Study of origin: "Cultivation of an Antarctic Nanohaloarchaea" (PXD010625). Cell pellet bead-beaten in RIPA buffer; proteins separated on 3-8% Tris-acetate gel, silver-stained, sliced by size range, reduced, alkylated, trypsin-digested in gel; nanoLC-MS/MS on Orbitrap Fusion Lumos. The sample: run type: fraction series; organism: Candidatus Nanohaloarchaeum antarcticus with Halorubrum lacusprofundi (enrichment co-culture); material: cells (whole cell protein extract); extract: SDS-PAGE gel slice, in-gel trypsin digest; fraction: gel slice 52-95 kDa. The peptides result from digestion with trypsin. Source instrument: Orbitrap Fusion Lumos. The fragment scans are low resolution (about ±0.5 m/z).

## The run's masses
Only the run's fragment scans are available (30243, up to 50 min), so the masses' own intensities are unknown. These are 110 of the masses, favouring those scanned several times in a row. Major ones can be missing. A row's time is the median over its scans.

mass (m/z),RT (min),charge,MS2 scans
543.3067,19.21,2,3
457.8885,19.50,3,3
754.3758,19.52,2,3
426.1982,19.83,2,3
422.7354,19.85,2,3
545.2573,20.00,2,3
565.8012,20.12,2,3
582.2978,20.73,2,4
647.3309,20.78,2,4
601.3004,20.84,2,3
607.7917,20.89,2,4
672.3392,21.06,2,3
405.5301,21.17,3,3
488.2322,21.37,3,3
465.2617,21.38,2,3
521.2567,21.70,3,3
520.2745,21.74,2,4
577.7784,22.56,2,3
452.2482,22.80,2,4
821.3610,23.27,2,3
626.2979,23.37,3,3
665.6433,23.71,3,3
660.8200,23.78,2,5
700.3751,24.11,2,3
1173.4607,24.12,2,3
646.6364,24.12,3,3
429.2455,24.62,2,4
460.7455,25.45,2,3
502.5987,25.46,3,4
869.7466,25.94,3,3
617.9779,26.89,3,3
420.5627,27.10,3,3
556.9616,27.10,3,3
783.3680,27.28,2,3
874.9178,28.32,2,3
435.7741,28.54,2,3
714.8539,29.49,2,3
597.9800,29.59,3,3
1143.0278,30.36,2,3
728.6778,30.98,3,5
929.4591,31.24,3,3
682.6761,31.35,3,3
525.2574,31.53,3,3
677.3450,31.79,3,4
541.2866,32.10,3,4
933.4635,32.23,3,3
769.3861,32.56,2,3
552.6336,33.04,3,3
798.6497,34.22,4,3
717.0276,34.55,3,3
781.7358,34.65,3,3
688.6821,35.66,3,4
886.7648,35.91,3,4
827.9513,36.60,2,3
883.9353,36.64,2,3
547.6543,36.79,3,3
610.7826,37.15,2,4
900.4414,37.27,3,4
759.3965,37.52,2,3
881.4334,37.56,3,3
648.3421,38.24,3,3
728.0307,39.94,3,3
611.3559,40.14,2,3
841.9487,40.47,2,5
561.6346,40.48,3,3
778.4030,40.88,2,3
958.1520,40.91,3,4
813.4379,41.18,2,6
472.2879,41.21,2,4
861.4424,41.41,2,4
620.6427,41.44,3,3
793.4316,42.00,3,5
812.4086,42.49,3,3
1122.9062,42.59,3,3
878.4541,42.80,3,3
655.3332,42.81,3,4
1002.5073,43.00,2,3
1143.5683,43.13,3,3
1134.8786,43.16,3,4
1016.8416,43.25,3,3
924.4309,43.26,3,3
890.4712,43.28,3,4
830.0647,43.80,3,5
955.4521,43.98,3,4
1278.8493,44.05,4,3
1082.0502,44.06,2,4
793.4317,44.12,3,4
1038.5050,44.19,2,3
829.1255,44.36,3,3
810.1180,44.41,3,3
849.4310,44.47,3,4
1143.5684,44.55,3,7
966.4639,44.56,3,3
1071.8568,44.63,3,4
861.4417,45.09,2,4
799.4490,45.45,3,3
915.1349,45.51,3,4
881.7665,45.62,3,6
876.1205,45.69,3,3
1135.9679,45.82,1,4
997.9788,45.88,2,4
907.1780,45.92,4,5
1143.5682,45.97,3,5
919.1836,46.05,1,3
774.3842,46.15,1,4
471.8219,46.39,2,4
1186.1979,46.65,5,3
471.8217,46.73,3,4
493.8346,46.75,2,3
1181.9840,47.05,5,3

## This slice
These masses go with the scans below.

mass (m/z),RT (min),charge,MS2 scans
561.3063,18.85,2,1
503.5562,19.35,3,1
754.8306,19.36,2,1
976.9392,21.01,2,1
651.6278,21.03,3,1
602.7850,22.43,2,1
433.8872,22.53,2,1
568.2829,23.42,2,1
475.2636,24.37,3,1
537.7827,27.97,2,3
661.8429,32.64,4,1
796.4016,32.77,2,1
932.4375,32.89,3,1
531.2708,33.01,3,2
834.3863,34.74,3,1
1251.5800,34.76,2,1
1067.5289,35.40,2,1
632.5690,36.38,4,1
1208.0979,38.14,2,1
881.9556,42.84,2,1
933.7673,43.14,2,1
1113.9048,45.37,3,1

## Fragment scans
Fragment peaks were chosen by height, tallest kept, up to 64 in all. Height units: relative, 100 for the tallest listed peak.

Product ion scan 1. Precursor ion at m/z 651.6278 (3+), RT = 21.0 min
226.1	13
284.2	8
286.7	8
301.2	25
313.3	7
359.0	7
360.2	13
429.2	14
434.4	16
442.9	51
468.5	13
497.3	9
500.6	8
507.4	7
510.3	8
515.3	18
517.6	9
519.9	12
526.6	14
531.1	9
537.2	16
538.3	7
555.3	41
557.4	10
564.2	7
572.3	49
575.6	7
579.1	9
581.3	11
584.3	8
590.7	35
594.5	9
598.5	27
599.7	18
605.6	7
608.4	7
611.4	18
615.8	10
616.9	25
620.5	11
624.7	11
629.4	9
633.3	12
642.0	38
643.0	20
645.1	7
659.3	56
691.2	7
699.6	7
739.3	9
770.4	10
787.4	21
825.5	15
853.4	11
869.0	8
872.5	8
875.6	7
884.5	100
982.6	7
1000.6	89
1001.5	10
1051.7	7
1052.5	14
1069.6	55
Candidate: SPAGNQPSNTDPQSPDANR
Chance of being right: 99%
Other contenders: none close
What each peak is:
360.2  y3
572.3  y5
286.7  y5²⁺
659.3  y6
787.4  y7
884.5  y8
442.9  y8²⁺
500.6  y9²⁺
313.3  b4
555.3  b6
739.3  b8
853.4  b9
1069.6  b11
770.4  y7-NH3
537.2  b6-H2O

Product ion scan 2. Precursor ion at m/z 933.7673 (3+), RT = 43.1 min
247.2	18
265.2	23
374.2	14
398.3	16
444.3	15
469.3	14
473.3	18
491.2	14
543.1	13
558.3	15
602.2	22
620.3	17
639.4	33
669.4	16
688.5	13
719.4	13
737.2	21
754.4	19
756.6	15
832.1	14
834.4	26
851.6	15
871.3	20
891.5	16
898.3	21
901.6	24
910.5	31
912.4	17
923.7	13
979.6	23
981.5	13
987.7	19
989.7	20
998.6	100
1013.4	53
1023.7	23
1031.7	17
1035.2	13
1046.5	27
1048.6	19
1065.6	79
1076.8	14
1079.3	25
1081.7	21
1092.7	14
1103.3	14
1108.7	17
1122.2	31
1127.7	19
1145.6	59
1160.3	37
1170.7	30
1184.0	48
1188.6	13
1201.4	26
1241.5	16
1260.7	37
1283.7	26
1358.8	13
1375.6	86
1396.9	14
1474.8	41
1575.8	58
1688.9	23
Candidate: Q[+0.9840]YESEVLEMLTVDDFPFDGLAHNK isolated at M+1
Chance of being right: 90%
Other contenders: none close
What each peak is:
398.3  y3
469.3  y4
639.4  y6
754.4  y7
901.6  y8
998.6  y9
1145.6  y10
1260.7  y11
1375.6  y12
688.5  y12²⁺
1474.8  y13
1575.8  y14
1688.9  y15
910.5  y16²⁺
1031.7  y18²⁺
979.6  b8
1201.4  b21²⁺
981.5  y9-NH3
1127.7  y10-H2O
491.2  b4-H2O
620.3  b5-H2O
719.4  b6-H2O
265.2  a2

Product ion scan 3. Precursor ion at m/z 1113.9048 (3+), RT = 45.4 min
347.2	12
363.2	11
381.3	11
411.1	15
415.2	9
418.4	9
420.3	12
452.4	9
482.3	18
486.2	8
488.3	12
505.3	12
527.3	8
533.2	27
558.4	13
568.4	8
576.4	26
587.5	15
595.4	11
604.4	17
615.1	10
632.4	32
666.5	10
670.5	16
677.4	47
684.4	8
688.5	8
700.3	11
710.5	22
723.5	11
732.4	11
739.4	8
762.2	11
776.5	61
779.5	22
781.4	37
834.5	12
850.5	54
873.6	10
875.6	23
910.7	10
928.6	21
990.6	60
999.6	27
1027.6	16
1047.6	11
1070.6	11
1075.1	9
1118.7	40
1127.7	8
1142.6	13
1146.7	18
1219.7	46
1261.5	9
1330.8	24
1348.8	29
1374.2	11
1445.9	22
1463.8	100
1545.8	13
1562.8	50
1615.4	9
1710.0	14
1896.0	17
Candidate: AYQGLVFAPVVDALDAFVDETQDVVTGTATVK
Chance of being right: 99%
Other contenders: none close
What each peak is:
347.2  y3
418.4  y4
576.4  y6
677.4  y7
776.5  y8
875.6  y9
990.6  y10
1118.7  y11
1219.7  y12
1348.8  y13
1463.8  y14
732.4  y14²⁺
1562.8  y15
1710.0  y16
1896.0  y18
363.2  b3
420.3  b4
533.2  b5
632.4  b6
779.5  b7
850.5  b8
558.4  y6-H2O
1330.8  y13-H2O
1445.9  y14-H2O
1545.8  y15-NH3
1127.7  b11-H2O
505.3  a5
604.4  a6

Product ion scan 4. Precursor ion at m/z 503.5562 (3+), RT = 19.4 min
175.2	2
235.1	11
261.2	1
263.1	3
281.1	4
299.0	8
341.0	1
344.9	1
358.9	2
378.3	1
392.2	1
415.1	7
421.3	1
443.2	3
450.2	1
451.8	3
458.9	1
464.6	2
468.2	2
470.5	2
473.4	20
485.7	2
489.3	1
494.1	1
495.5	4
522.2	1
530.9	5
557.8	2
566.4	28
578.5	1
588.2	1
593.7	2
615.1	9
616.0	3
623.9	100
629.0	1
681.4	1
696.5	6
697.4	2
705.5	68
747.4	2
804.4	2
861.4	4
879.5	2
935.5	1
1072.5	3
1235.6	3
Candidate: VYDADSC[+57.0215]TERHR
Chance of being right: 99%
Other contenders: none close
What each peak is:
175.2  y1
299.0  y4²⁺
473.4  y7²⁺
530.9  y8²⁺
566.4  y9²⁺
623.9  y10²⁺
705.5  y11²⁺
263.1  b2
696.5  y11-H2O²⁺
235.1  a2
615.1  y10-H2O²⁺ or y10-NH3²⁺

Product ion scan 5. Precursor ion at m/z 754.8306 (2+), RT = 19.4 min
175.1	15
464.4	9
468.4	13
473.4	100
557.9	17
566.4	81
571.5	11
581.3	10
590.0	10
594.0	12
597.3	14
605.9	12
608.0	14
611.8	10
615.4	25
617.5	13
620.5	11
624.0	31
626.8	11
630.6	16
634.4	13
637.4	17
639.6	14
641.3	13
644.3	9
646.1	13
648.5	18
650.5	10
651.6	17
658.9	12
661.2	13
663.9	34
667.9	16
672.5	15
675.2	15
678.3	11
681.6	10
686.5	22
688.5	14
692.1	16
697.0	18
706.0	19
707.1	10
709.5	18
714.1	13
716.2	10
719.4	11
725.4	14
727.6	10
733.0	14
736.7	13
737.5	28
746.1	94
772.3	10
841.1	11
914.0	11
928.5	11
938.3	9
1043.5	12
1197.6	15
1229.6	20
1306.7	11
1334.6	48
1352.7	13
The same neutral mass as scan 4, at another charge and at about the same time. The peaks in common include that scan's y1, y7²⁺, y9²⁺ and y10²⁺.
Candidate: VYDADSC[+57.0215]TERHR
Chance of being right: 99%
Other contenders: none close
What each peak is:
175.1  y1
468.4  y3
597.3  y4
473.4  y7²⁺
566.4  y9²⁺
624.0  y10²⁺
1197.6  b10
1334.6  b11
928.5  y7-NH3
1043.5  y8-NH3
1229.6  y10-NH3
746.1  prec-H2O²⁺

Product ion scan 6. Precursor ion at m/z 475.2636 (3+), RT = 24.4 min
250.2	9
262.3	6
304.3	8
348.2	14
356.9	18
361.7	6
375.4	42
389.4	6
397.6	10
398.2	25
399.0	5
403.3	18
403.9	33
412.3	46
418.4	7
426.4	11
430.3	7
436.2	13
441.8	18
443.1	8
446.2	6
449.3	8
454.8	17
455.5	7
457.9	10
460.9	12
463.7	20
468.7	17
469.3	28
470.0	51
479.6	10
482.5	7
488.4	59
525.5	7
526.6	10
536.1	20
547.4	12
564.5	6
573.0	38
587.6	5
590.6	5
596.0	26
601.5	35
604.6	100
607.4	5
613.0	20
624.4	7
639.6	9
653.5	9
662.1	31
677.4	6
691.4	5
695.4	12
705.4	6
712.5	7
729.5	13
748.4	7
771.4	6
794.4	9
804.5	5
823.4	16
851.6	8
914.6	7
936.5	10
Candidate: TDHRGQQLILSR
Chance of being right: 99%
Other contenders: none close
What each peak is:
262.3  y2
375.4  y3
488.4  y4
601.5  y5
729.5  y6
914.6  y8
457.9  y8²⁺
536.1  y9²⁺
604.6  y10²⁺
662.1  y11²⁺
441.8  y11³⁺
695.4  b6
348.2  b6²⁺
823.4  b7
412.3  b7²⁺
936.5  b8
468.7  b8²⁺
525.5  b9²⁺
712.5  y6-NH3
677.4  b6-H2O
573.0  b10-H2O²⁺
403.3  b7-H2O²⁺ or y10³⁺

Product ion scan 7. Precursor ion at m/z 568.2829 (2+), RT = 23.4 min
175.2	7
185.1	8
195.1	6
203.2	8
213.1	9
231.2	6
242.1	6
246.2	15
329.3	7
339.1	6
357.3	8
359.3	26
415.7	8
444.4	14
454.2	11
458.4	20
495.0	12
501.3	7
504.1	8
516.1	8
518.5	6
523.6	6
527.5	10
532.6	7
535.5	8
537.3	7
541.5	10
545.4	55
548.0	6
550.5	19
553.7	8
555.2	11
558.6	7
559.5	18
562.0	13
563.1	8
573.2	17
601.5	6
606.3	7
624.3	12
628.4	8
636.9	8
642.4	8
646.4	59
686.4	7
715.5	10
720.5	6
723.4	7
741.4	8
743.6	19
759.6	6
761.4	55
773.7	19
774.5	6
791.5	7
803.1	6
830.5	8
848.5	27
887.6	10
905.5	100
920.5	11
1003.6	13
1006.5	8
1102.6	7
Candidate: ETGSDTSVIAR
Chance of being right: 99%
Other contenders: none close
What each peak is:
175.2  y1
246.2  y2
359.3  y3
458.4  y4
545.4  y5
646.4  y6
761.4  y7
848.5  y8
905.5  y9
1006.5  y10
231.2  b2
628.4  y6-H2O
830.5  y8-H2O
887.6  y9-H2O
444.4  y9-H2O²⁺
495.0  y10-H2O²⁺
213.1  b2-H2O
357.3  b4-H2O
573.2  b6-H2O
203.2  a2
559.5  prec-H2O²⁺

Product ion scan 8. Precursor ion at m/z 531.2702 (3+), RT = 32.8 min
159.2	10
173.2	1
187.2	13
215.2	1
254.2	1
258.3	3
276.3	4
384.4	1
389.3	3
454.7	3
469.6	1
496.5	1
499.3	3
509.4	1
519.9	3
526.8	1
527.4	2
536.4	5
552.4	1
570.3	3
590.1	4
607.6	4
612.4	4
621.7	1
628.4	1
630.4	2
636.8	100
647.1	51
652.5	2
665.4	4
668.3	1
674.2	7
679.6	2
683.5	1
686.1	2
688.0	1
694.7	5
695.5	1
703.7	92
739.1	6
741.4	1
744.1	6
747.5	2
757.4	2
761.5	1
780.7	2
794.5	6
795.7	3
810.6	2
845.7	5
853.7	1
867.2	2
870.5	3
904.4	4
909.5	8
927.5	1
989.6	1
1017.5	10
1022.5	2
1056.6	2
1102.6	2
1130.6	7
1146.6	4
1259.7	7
Candidate: DALNRIDEEFIEK
Chance of being right: 99%
Other contenders: none close
What each peak is:
276.3  y2
389.3  y3
536.4  y4
794.5  y6
1022.5  y8
590.1  y9²⁺
647.1  y10²⁺
703.7  y11²⁺
739.1  y12²⁺
187.2  b2
570.3  b5
683.5  b6
927.5  b8
258.3  y2-H2O
519.9  b9-H2O²⁺
159.2  a2
795.7  y6 M+1

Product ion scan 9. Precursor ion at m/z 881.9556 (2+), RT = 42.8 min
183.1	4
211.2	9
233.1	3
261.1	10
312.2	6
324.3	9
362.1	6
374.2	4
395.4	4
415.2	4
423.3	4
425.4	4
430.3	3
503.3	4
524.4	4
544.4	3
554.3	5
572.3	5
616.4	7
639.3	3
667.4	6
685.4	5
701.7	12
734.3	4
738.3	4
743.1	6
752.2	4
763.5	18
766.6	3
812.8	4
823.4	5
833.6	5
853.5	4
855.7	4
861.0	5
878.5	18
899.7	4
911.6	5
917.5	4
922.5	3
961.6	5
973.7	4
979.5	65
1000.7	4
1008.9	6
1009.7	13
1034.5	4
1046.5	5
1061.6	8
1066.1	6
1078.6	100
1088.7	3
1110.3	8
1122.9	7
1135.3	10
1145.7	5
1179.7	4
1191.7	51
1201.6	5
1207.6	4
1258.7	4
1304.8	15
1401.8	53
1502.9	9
Candidate: METPLIVTDFLEQAR
Chance of being right: 99%
Other contenders: none close
What each peak is:
374.2  y3
503.3  y4
616.4  y5
763.5  y6
878.5  y7
979.5  y8
1078.6  y9
1191.7  y10
1304.8  y11
1401.8  y12
701.7  y12²⁺
1502.9  y13
752.2  y13²⁺
261.1  b2
362.1  b3
572.3  b5
685.4  b6
1000.7  b9
961.6  y8-H2O
1061.6  y9-NH3
554.3  b5-H2O
667.4  b6-H2O
233.1  a2
544.4  a5

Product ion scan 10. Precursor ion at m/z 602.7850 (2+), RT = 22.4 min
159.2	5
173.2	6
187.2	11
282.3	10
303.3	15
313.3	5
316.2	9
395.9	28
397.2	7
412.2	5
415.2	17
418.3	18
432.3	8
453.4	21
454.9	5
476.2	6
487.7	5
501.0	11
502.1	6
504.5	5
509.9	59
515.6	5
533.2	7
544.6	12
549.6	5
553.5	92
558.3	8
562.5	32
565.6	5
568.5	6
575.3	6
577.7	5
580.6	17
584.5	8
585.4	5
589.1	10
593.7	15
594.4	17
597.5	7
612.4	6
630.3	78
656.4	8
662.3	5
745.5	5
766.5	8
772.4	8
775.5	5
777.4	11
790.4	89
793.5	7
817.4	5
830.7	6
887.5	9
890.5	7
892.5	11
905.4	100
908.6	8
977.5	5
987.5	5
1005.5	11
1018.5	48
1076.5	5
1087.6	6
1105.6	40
Candidate: VSLDC[+57.0215]PDDRK
Chance of being right: 99%
Other contenders: none close
What each peak is:
303.3  y2
418.3  y3
533.2  y4
630.3  y5
790.4  y6
395.9  y6²⁺
905.4  y7
453.4  y7²⁺
1018.5  y8
509.9  y8²⁺
1105.6  y9
553.5  y9²⁺
187.2  b2
415.2  b4
575.3  b5
612.4  y5-H2O
772.4  y6-H2O
887.5  y7-H2O
501.0  y8-H2O²⁺
1087.6  y9-H2O
282.3  b3-H2O
397.2  b4-H2O
159.2  a2
593.7  prec-H2O²⁺

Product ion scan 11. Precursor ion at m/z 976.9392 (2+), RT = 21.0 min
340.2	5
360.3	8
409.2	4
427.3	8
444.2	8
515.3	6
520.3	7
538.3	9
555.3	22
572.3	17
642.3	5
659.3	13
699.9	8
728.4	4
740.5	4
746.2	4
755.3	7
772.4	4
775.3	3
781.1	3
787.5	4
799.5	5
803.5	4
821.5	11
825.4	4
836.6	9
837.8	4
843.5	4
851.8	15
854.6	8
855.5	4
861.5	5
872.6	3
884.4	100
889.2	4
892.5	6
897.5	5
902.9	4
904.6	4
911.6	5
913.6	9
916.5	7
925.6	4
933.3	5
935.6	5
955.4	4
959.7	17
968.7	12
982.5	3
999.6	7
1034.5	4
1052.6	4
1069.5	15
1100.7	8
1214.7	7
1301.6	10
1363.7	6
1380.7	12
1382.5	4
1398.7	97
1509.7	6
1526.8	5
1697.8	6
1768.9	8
The same neutral mass as scan 1, at another charge and at about the same time. Recurring here: that scan's b6, b11, y3, y5, y6, y7 and y8.
Candidate: SPAGNQPSNTDPQSPDANR
Chance of being right: 99%
Other contenders: none close
What each peak is:
360.3  y3
572.3  y5
659.3  y6
787.5  y7
884.4  y8
999.6  y9
1100.7  y10
1214.7  y11
1301.6  y12
1398.7  y13
699.9  y13²⁺
1526.8  y14
1697.8  y16
1768.9  y17
427.3  b5
555.3  b6
1069.5  b11
982.5  y9-NH3
1380.7  y13-H2O
1509.7  y14-NH3
409.2  b5-H2O
538.3  b6-NH3
1052.6  b11-NH3
1363.7  b14-H2O

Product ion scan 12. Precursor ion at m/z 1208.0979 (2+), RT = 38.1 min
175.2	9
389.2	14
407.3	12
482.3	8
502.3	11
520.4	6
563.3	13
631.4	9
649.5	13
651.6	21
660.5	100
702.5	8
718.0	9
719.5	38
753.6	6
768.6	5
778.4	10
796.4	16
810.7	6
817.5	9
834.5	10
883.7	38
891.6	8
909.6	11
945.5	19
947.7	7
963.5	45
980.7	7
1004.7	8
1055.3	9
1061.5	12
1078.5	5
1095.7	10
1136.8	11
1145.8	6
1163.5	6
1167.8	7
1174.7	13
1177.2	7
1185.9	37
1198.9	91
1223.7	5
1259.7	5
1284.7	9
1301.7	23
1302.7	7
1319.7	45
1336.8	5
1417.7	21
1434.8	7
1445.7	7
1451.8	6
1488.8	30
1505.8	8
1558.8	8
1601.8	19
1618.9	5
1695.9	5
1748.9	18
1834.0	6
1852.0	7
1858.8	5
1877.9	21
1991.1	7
Candidate: AAYTIEFLADQLDEDRSSTLR isolated at M+1
Chance of being right: 99%
Other contenders: none close
What each peak is:
175.2  y1
563.3  y5
719.5  y6
834.5  y7
963.5  y8
1078.5  y9
1319.7  y11
660.5  y11²⁺
718.0  y12²⁺
1505.8  y13
753.6  y13²⁺
1618.9  y14
883.7  y15²⁺
1055.3  y18²⁺
1136.8  y19²⁺
407.3  b4
520.4  b5
649.5  b6
796.4  b7
909.6  b8
980.7  b9
1095.7  b10
1223.7  b11
1336.8  b12
1451.8  b13
1695.9  b15
1852.0  b16
702.5  y6-NH3
817.5  y7-NH3
945.5  y8-H2O
1061.5  y9-NH3
1174.7  y10-NH3
1301.7  y11-H2O
651.6  y11-H2O²⁺
1417.7  y12-NH3
1488.8  y13-NH3
1601.8  y14-NH3
1748.9  y15-NH3
1877.9  y16-NH3
1991.1  y17-NH3
502.3  b5-H2O
631.4  b6-H2O
778.4  b7-H2O
891.6  b8-H2O
1834.0  b16-H2O
768.6  a7
389.2  b4-H2O or y3
1004.7  y17²⁺ or b18-H2O²⁺
1198.9  prec-H2O²⁺

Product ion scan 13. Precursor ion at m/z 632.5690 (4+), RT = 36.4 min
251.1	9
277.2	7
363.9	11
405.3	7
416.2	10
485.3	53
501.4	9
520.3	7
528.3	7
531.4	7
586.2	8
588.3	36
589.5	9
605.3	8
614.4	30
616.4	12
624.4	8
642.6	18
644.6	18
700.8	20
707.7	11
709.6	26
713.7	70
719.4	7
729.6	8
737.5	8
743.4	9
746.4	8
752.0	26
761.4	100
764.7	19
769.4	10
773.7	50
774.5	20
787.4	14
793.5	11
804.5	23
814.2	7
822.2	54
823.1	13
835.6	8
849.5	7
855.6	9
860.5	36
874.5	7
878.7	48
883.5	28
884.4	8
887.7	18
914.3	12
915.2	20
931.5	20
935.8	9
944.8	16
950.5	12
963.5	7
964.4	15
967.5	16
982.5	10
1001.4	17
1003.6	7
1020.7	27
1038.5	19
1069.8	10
Candidate: not identified

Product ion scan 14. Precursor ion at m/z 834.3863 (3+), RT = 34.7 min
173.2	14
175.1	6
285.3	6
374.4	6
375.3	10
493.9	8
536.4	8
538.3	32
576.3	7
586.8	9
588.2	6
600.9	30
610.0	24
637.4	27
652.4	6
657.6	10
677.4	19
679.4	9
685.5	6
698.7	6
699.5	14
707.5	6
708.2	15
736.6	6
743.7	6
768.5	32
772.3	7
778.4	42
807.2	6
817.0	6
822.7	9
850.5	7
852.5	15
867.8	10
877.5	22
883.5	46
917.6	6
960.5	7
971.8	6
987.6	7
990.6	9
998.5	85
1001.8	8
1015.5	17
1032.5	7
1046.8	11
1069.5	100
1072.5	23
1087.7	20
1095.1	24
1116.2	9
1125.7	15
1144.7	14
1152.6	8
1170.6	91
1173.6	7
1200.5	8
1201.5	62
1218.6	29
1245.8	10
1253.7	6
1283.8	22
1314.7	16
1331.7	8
Candidate: QGVQFHGDYGELTADDMVYSIR
Chance of being right: 99%
Other contenders: none close
What each peak is:
175.1  y1
375.3  y3
538.3  y4
637.4  y5
768.5  y6
883.5  y7
998.5  y8
1069.5  y9
1170.6  y10
1283.8  y11
817.0  y14²⁺
971.8  y17²⁺
285.3  b3
1032.5  b9
1218.6  b11
610.0  b11²⁺
1331.7  b12
867.8  b16²⁺
1152.6  y10-H2O
679.4  b6-H2O
852.5  b8-NH3
1015.5  b9-NH3
1072.5  b10-NH3
600.9  b11-H2O²⁺
657.6  b12-H2O²⁺

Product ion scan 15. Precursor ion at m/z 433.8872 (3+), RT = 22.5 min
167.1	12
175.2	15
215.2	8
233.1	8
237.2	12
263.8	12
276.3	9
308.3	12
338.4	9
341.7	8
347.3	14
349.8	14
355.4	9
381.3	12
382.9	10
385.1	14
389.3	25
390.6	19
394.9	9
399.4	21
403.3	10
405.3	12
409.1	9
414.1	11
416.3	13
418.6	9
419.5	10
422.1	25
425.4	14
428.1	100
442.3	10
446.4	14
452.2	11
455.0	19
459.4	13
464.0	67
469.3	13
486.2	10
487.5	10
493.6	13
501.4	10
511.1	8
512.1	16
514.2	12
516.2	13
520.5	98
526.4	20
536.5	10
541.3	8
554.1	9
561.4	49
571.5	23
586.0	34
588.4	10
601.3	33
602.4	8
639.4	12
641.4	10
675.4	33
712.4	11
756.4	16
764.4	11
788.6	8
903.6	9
Candidate: EMIERDHLTR
Chance of being right: 99%
Other contenders: none close
What each peak is:
175.2  y1
276.3  y2
389.3  y3
526.4  y4
641.4  y5
399.4  y6²⁺
464.0  y7²⁺
520.5  y8²⁺
586.0  y9²⁺
233.1  a2
428.1  prec-H2O³⁺

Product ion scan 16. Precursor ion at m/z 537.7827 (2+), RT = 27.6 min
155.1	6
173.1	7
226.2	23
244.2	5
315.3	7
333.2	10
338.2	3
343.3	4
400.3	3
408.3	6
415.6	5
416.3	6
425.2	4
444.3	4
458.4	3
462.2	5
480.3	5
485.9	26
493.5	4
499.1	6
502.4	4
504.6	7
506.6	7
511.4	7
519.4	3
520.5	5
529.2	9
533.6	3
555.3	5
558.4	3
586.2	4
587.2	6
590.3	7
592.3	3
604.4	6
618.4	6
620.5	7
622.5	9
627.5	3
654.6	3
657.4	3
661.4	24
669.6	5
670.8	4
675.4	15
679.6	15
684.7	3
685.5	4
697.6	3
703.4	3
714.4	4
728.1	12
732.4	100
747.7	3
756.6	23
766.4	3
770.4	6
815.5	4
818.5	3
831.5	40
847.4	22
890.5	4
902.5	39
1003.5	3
Candidate: ATAVGGGVEWK
Chance of being right: 99%
Other contenders: none close
What each peak is:
333.2  y2
462.2  y3
618.4  y5
675.4  y6
338.2  y6²⁺
732.4  y7
831.5  y8
416.3  y8²⁺
902.5  y9
1003.5  y10
173.1  b2
244.2  b3
343.3  b4
400.3  b5
444.3  y3-H2O
657.4  y6-H2O
155.1  b2-H2O
226.2  b3-H2O

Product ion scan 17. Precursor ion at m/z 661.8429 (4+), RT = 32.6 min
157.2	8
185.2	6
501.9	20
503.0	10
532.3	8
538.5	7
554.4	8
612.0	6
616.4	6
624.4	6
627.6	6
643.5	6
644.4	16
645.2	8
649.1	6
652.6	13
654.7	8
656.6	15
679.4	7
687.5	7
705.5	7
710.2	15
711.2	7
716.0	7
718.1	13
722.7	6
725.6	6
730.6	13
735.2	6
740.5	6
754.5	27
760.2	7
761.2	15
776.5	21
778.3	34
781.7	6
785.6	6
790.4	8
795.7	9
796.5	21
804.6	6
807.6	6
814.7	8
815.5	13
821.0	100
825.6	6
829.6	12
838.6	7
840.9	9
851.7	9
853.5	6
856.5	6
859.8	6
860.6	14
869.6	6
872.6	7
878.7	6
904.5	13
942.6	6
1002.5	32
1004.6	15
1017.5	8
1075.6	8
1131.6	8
Candidate: AIEAAERPVC[+57.0215]LFGGGVIKADASDAAR
Chance of being right: 90%
Other contenders: none close
What each peak is:
705.5  y7
776.5  y8
904.5  y9
1017.5  y10
644.4  y14²⁺
718.1  y15²⁺
730.6  y21³⁺
754.5  y22³⁺
821.0  y24³⁺
185.2  b2
838.6  b8
679.4  b12²⁺
814.7  b16²⁺
157.2  a2 or y1-H2O

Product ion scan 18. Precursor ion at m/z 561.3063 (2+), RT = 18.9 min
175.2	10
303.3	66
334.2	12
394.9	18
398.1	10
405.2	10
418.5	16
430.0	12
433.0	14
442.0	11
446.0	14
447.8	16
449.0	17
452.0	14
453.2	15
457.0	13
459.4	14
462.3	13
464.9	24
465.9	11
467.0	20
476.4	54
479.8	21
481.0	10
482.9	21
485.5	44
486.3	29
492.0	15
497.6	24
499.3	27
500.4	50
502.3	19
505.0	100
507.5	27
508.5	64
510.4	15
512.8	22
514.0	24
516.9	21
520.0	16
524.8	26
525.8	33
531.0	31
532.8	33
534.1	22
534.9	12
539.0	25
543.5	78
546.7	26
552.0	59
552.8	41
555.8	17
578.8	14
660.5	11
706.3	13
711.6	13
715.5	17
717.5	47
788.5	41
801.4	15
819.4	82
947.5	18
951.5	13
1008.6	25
Candidate: IGYAGNKDKR
Chance of being right: 99%
Other contenders: none close
What each peak is:
175.2  y1
303.3  y2
660.5  y5
717.5  y6
788.5  y7
394.9  y7²⁺
951.5  y8
476.4  y8²⁺
1008.6  y9
505.0  y9²⁺
334.2  b3
405.2  b4
462.3  b5
819.4  b8
947.5  b9
801.4  b8-H2O
552.0  prec-H2O²⁺

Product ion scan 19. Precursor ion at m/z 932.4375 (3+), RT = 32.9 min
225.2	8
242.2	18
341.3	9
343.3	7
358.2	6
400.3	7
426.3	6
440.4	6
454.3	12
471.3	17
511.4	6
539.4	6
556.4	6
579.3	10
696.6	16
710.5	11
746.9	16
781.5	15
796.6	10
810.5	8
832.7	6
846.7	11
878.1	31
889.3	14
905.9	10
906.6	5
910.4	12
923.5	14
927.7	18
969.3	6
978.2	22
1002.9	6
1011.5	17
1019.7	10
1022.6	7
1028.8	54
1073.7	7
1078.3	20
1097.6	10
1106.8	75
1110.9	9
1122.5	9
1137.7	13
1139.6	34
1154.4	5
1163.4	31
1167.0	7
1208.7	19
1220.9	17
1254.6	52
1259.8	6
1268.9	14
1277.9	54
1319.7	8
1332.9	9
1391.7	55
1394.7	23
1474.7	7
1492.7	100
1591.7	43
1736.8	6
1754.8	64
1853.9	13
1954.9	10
Candidate: LQNDLGVTTVYVTHDQTEAMTMGDR
Chance of being right: 99%
Other contenders: none close
What each peak is:
579.3  y5
710.5  y6
781.5  y7
910.4  y8
1011.5  y9
1139.6  y10
1254.6  y11
1391.7  y12
696.6  y12²⁺
1492.7  y13
746.9  y13²⁺
1591.7  y14
796.6  y14²⁺
1754.8  y15
878.1  y15²⁺
1853.9  y16
927.7  y16²⁺
1954.9  y17
978.2  y17²⁺
1028.8  y18²⁺
1078.3  y19²⁺
1106.8  y20²⁺
1163.4  y21²⁺
1220.9  y22²⁺
1277.9  y23²⁺
242.2  b2
471.3  b4
1122.5  y10-NH3
1474.7  y13-H2O
1736.8  y15-H2O
1019.7  y18-H2O²⁺
1097.6  y20-H2O²⁺
1154.4  y21-H2O²⁺
1268.9  y23-H2O²⁺
1332.9  y24-H2O²⁺
225.2  b2-NH3
454.3  b4-NH3
556.4  a5

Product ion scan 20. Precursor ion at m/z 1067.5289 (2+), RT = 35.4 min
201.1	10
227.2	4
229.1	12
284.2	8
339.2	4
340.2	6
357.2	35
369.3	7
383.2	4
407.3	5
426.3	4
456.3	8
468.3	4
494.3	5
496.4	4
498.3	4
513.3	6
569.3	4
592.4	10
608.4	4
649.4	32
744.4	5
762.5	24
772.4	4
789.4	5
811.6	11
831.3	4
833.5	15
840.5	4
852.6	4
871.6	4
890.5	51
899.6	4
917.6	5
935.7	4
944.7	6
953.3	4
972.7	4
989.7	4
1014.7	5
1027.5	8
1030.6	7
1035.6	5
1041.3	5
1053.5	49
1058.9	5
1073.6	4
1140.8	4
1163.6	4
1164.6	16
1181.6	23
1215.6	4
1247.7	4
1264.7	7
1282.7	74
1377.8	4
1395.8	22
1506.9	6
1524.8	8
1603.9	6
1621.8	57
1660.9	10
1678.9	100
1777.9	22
Candidate: DLQVGPEITQYGALGGQMEK
Chance of being right: 99%
Other contenders: none close
What each peak is:
407.3  y3
649.4  y6
762.5  y7
833.5  y8
890.5  y9
1053.5  y10
1181.6  y11
1282.7  y12
1395.8  y13
1524.8  y14
1621.8  y15
811.6  y15²⁺
1678.9  y16
1777.9  y17
229.1  b2
357.2  b3
456.3  b4
513.3  b5
852.6  b8
744.4  y7-H2O
1035.6  y10-H2O
1163.6  y11-H2O
1164.6  y11-NH3
1264.7  y12-H2O
1377.8  y13-H2O
1506.9  y14-H2O
1603.9  y15-H2O
1660.9  y16-H2O
339.2  b3-H2O
340.2  b3-NH3
496.4  b5-NH3
935.7  b9-H2O
201.1  a2
592.4  y5 or b6-H2O

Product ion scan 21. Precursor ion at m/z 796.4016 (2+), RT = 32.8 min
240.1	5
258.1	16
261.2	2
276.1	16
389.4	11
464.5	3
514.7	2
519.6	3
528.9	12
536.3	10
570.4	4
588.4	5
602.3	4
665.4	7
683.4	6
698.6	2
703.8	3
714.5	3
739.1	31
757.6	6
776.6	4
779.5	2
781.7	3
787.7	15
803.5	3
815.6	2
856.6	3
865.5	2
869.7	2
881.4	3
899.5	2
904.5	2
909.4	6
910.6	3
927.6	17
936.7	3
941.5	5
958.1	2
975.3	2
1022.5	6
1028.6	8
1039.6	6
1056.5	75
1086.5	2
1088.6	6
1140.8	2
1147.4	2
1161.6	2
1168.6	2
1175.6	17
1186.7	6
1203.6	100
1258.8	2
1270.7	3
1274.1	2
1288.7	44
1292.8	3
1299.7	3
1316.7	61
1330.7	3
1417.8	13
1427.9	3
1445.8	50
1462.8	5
The same neutral mass as scan 8, at another charge and at about the same time. The peaks in common include that scan's b5, b6, b8, y2, y3, y4, y8 and y12²⁺.
Candidate: DALNRIDEEFIEK
Chance of being right: 99%
Other contenders: none close
What each peak is:
276.1  y2
389.4  y3
536.3  y4
1022.5  y8
1292.8  y10
739.1  y12²⁺
570.4  b5
683.4  b6
927.6  b8
1056.5  b9
528.9  b9²⁺
1203.6  b10
1316.7  b11
1445.8  b12
258.1  y2-H2O
1161.6  y9-NH3
1039.6  b9-NH3
1186.7  b10-NH3
1299.7  b11-NH3
899.5  a8
1028.6  a9
1175.6  a10
1288.7  a11
1417.8  a12
787.7  prec-H2O²⁺

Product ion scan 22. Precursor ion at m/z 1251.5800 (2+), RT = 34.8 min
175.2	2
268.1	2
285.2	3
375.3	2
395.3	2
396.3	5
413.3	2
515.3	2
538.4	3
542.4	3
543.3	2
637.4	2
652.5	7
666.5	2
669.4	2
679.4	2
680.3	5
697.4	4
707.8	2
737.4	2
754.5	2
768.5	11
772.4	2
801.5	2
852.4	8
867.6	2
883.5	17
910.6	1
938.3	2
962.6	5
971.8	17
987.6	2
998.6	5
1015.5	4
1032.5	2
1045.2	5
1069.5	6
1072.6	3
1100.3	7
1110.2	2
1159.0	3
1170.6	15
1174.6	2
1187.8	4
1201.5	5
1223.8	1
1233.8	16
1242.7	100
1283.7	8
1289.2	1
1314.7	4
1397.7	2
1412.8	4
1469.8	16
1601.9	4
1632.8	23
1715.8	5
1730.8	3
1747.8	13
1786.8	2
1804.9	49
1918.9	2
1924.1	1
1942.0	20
Candidate: QGVQFHGDYGELTADDMVYSIR isolated at M+1
Chance of being right: 99%
Other contenders: none close
What each peak is:
175.2  y1
375.3  y3
538.4  y4
637.4  y5
768.5  y6
883.5  y7
998.6  y8
1069.5  y9
1170.6  y10
1283.7  y11
1412.8  y12
1469.8  y13
1632.8  y14
1747.8  y15
1804.9  y16
1942.0  y17
971.8  y17²⁺
1045.2  y18²⁺
285.2  b3
413.3  b4
697.4  b6
754.5  b7
1032.5  b9
666.5  b12²⁺
1730.8  y15-NH3
1786.8  y16-H2O
962.6  y17-H2O²⁺
268.1  b3-NH3
395.3  b4-H2O
396.3  b4-NH3
542.4  b5-H2O
679.4  b6-H2O
680.3  b6-NH3
737.4  b7-NH3
852.4  b8-NH3
1015.5  b9-NH3
1072.6  b10-NH3
1201.5  b11-NH3
1314.7  b12-NH3
1601.9  b15-NH3
1715.8  b16-H2O
669.4  a6

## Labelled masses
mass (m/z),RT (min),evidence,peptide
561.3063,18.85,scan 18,IGYAGNKDKR
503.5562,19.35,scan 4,VYDADSC[+57.0215]TERHR
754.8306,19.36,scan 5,VYDADSC[+57.0215]TERHR
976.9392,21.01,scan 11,SPAGNQPSNTDPQSPDANR
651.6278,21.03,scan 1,SPAGNQPSNTDPQSPDANR
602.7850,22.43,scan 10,VSLDC[+57.0215]PDDRK
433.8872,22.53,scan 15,EMIERDHLTR
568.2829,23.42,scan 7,ETGSDTSVIAR
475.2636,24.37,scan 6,TDHRGQQLILSR
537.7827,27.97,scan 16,ATAVGGGVEWK
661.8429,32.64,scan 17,AIEAAERPVC[+57.0215]LFGGGVIKADASDAAR
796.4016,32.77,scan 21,DALNRIDEEFIEK
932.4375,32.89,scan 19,LQNDLGVTTVYVTHDQTEAMTMGDR
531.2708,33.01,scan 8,DALNRIDEEFIEK
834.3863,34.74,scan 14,QGVQFHGDYGELTADDMVYSIR
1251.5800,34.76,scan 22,QGVQFHGDYGELTADDMVYSIR isolated at M+1
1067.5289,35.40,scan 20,DLQVGPEITQYGALGGQMEK
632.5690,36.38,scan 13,not assigned
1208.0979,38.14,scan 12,AAYTIEFLADQLDEDRSSTLR isolated at M+1
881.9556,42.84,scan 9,METPLIVTDFLEQAR
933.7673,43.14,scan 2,Q[+0.9840]YESEVLEMLTVDDFPFDGLAHNK isolated at M+1
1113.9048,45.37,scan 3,AYQGLVFAPVVDALDAFVDETQDVVTGTATVK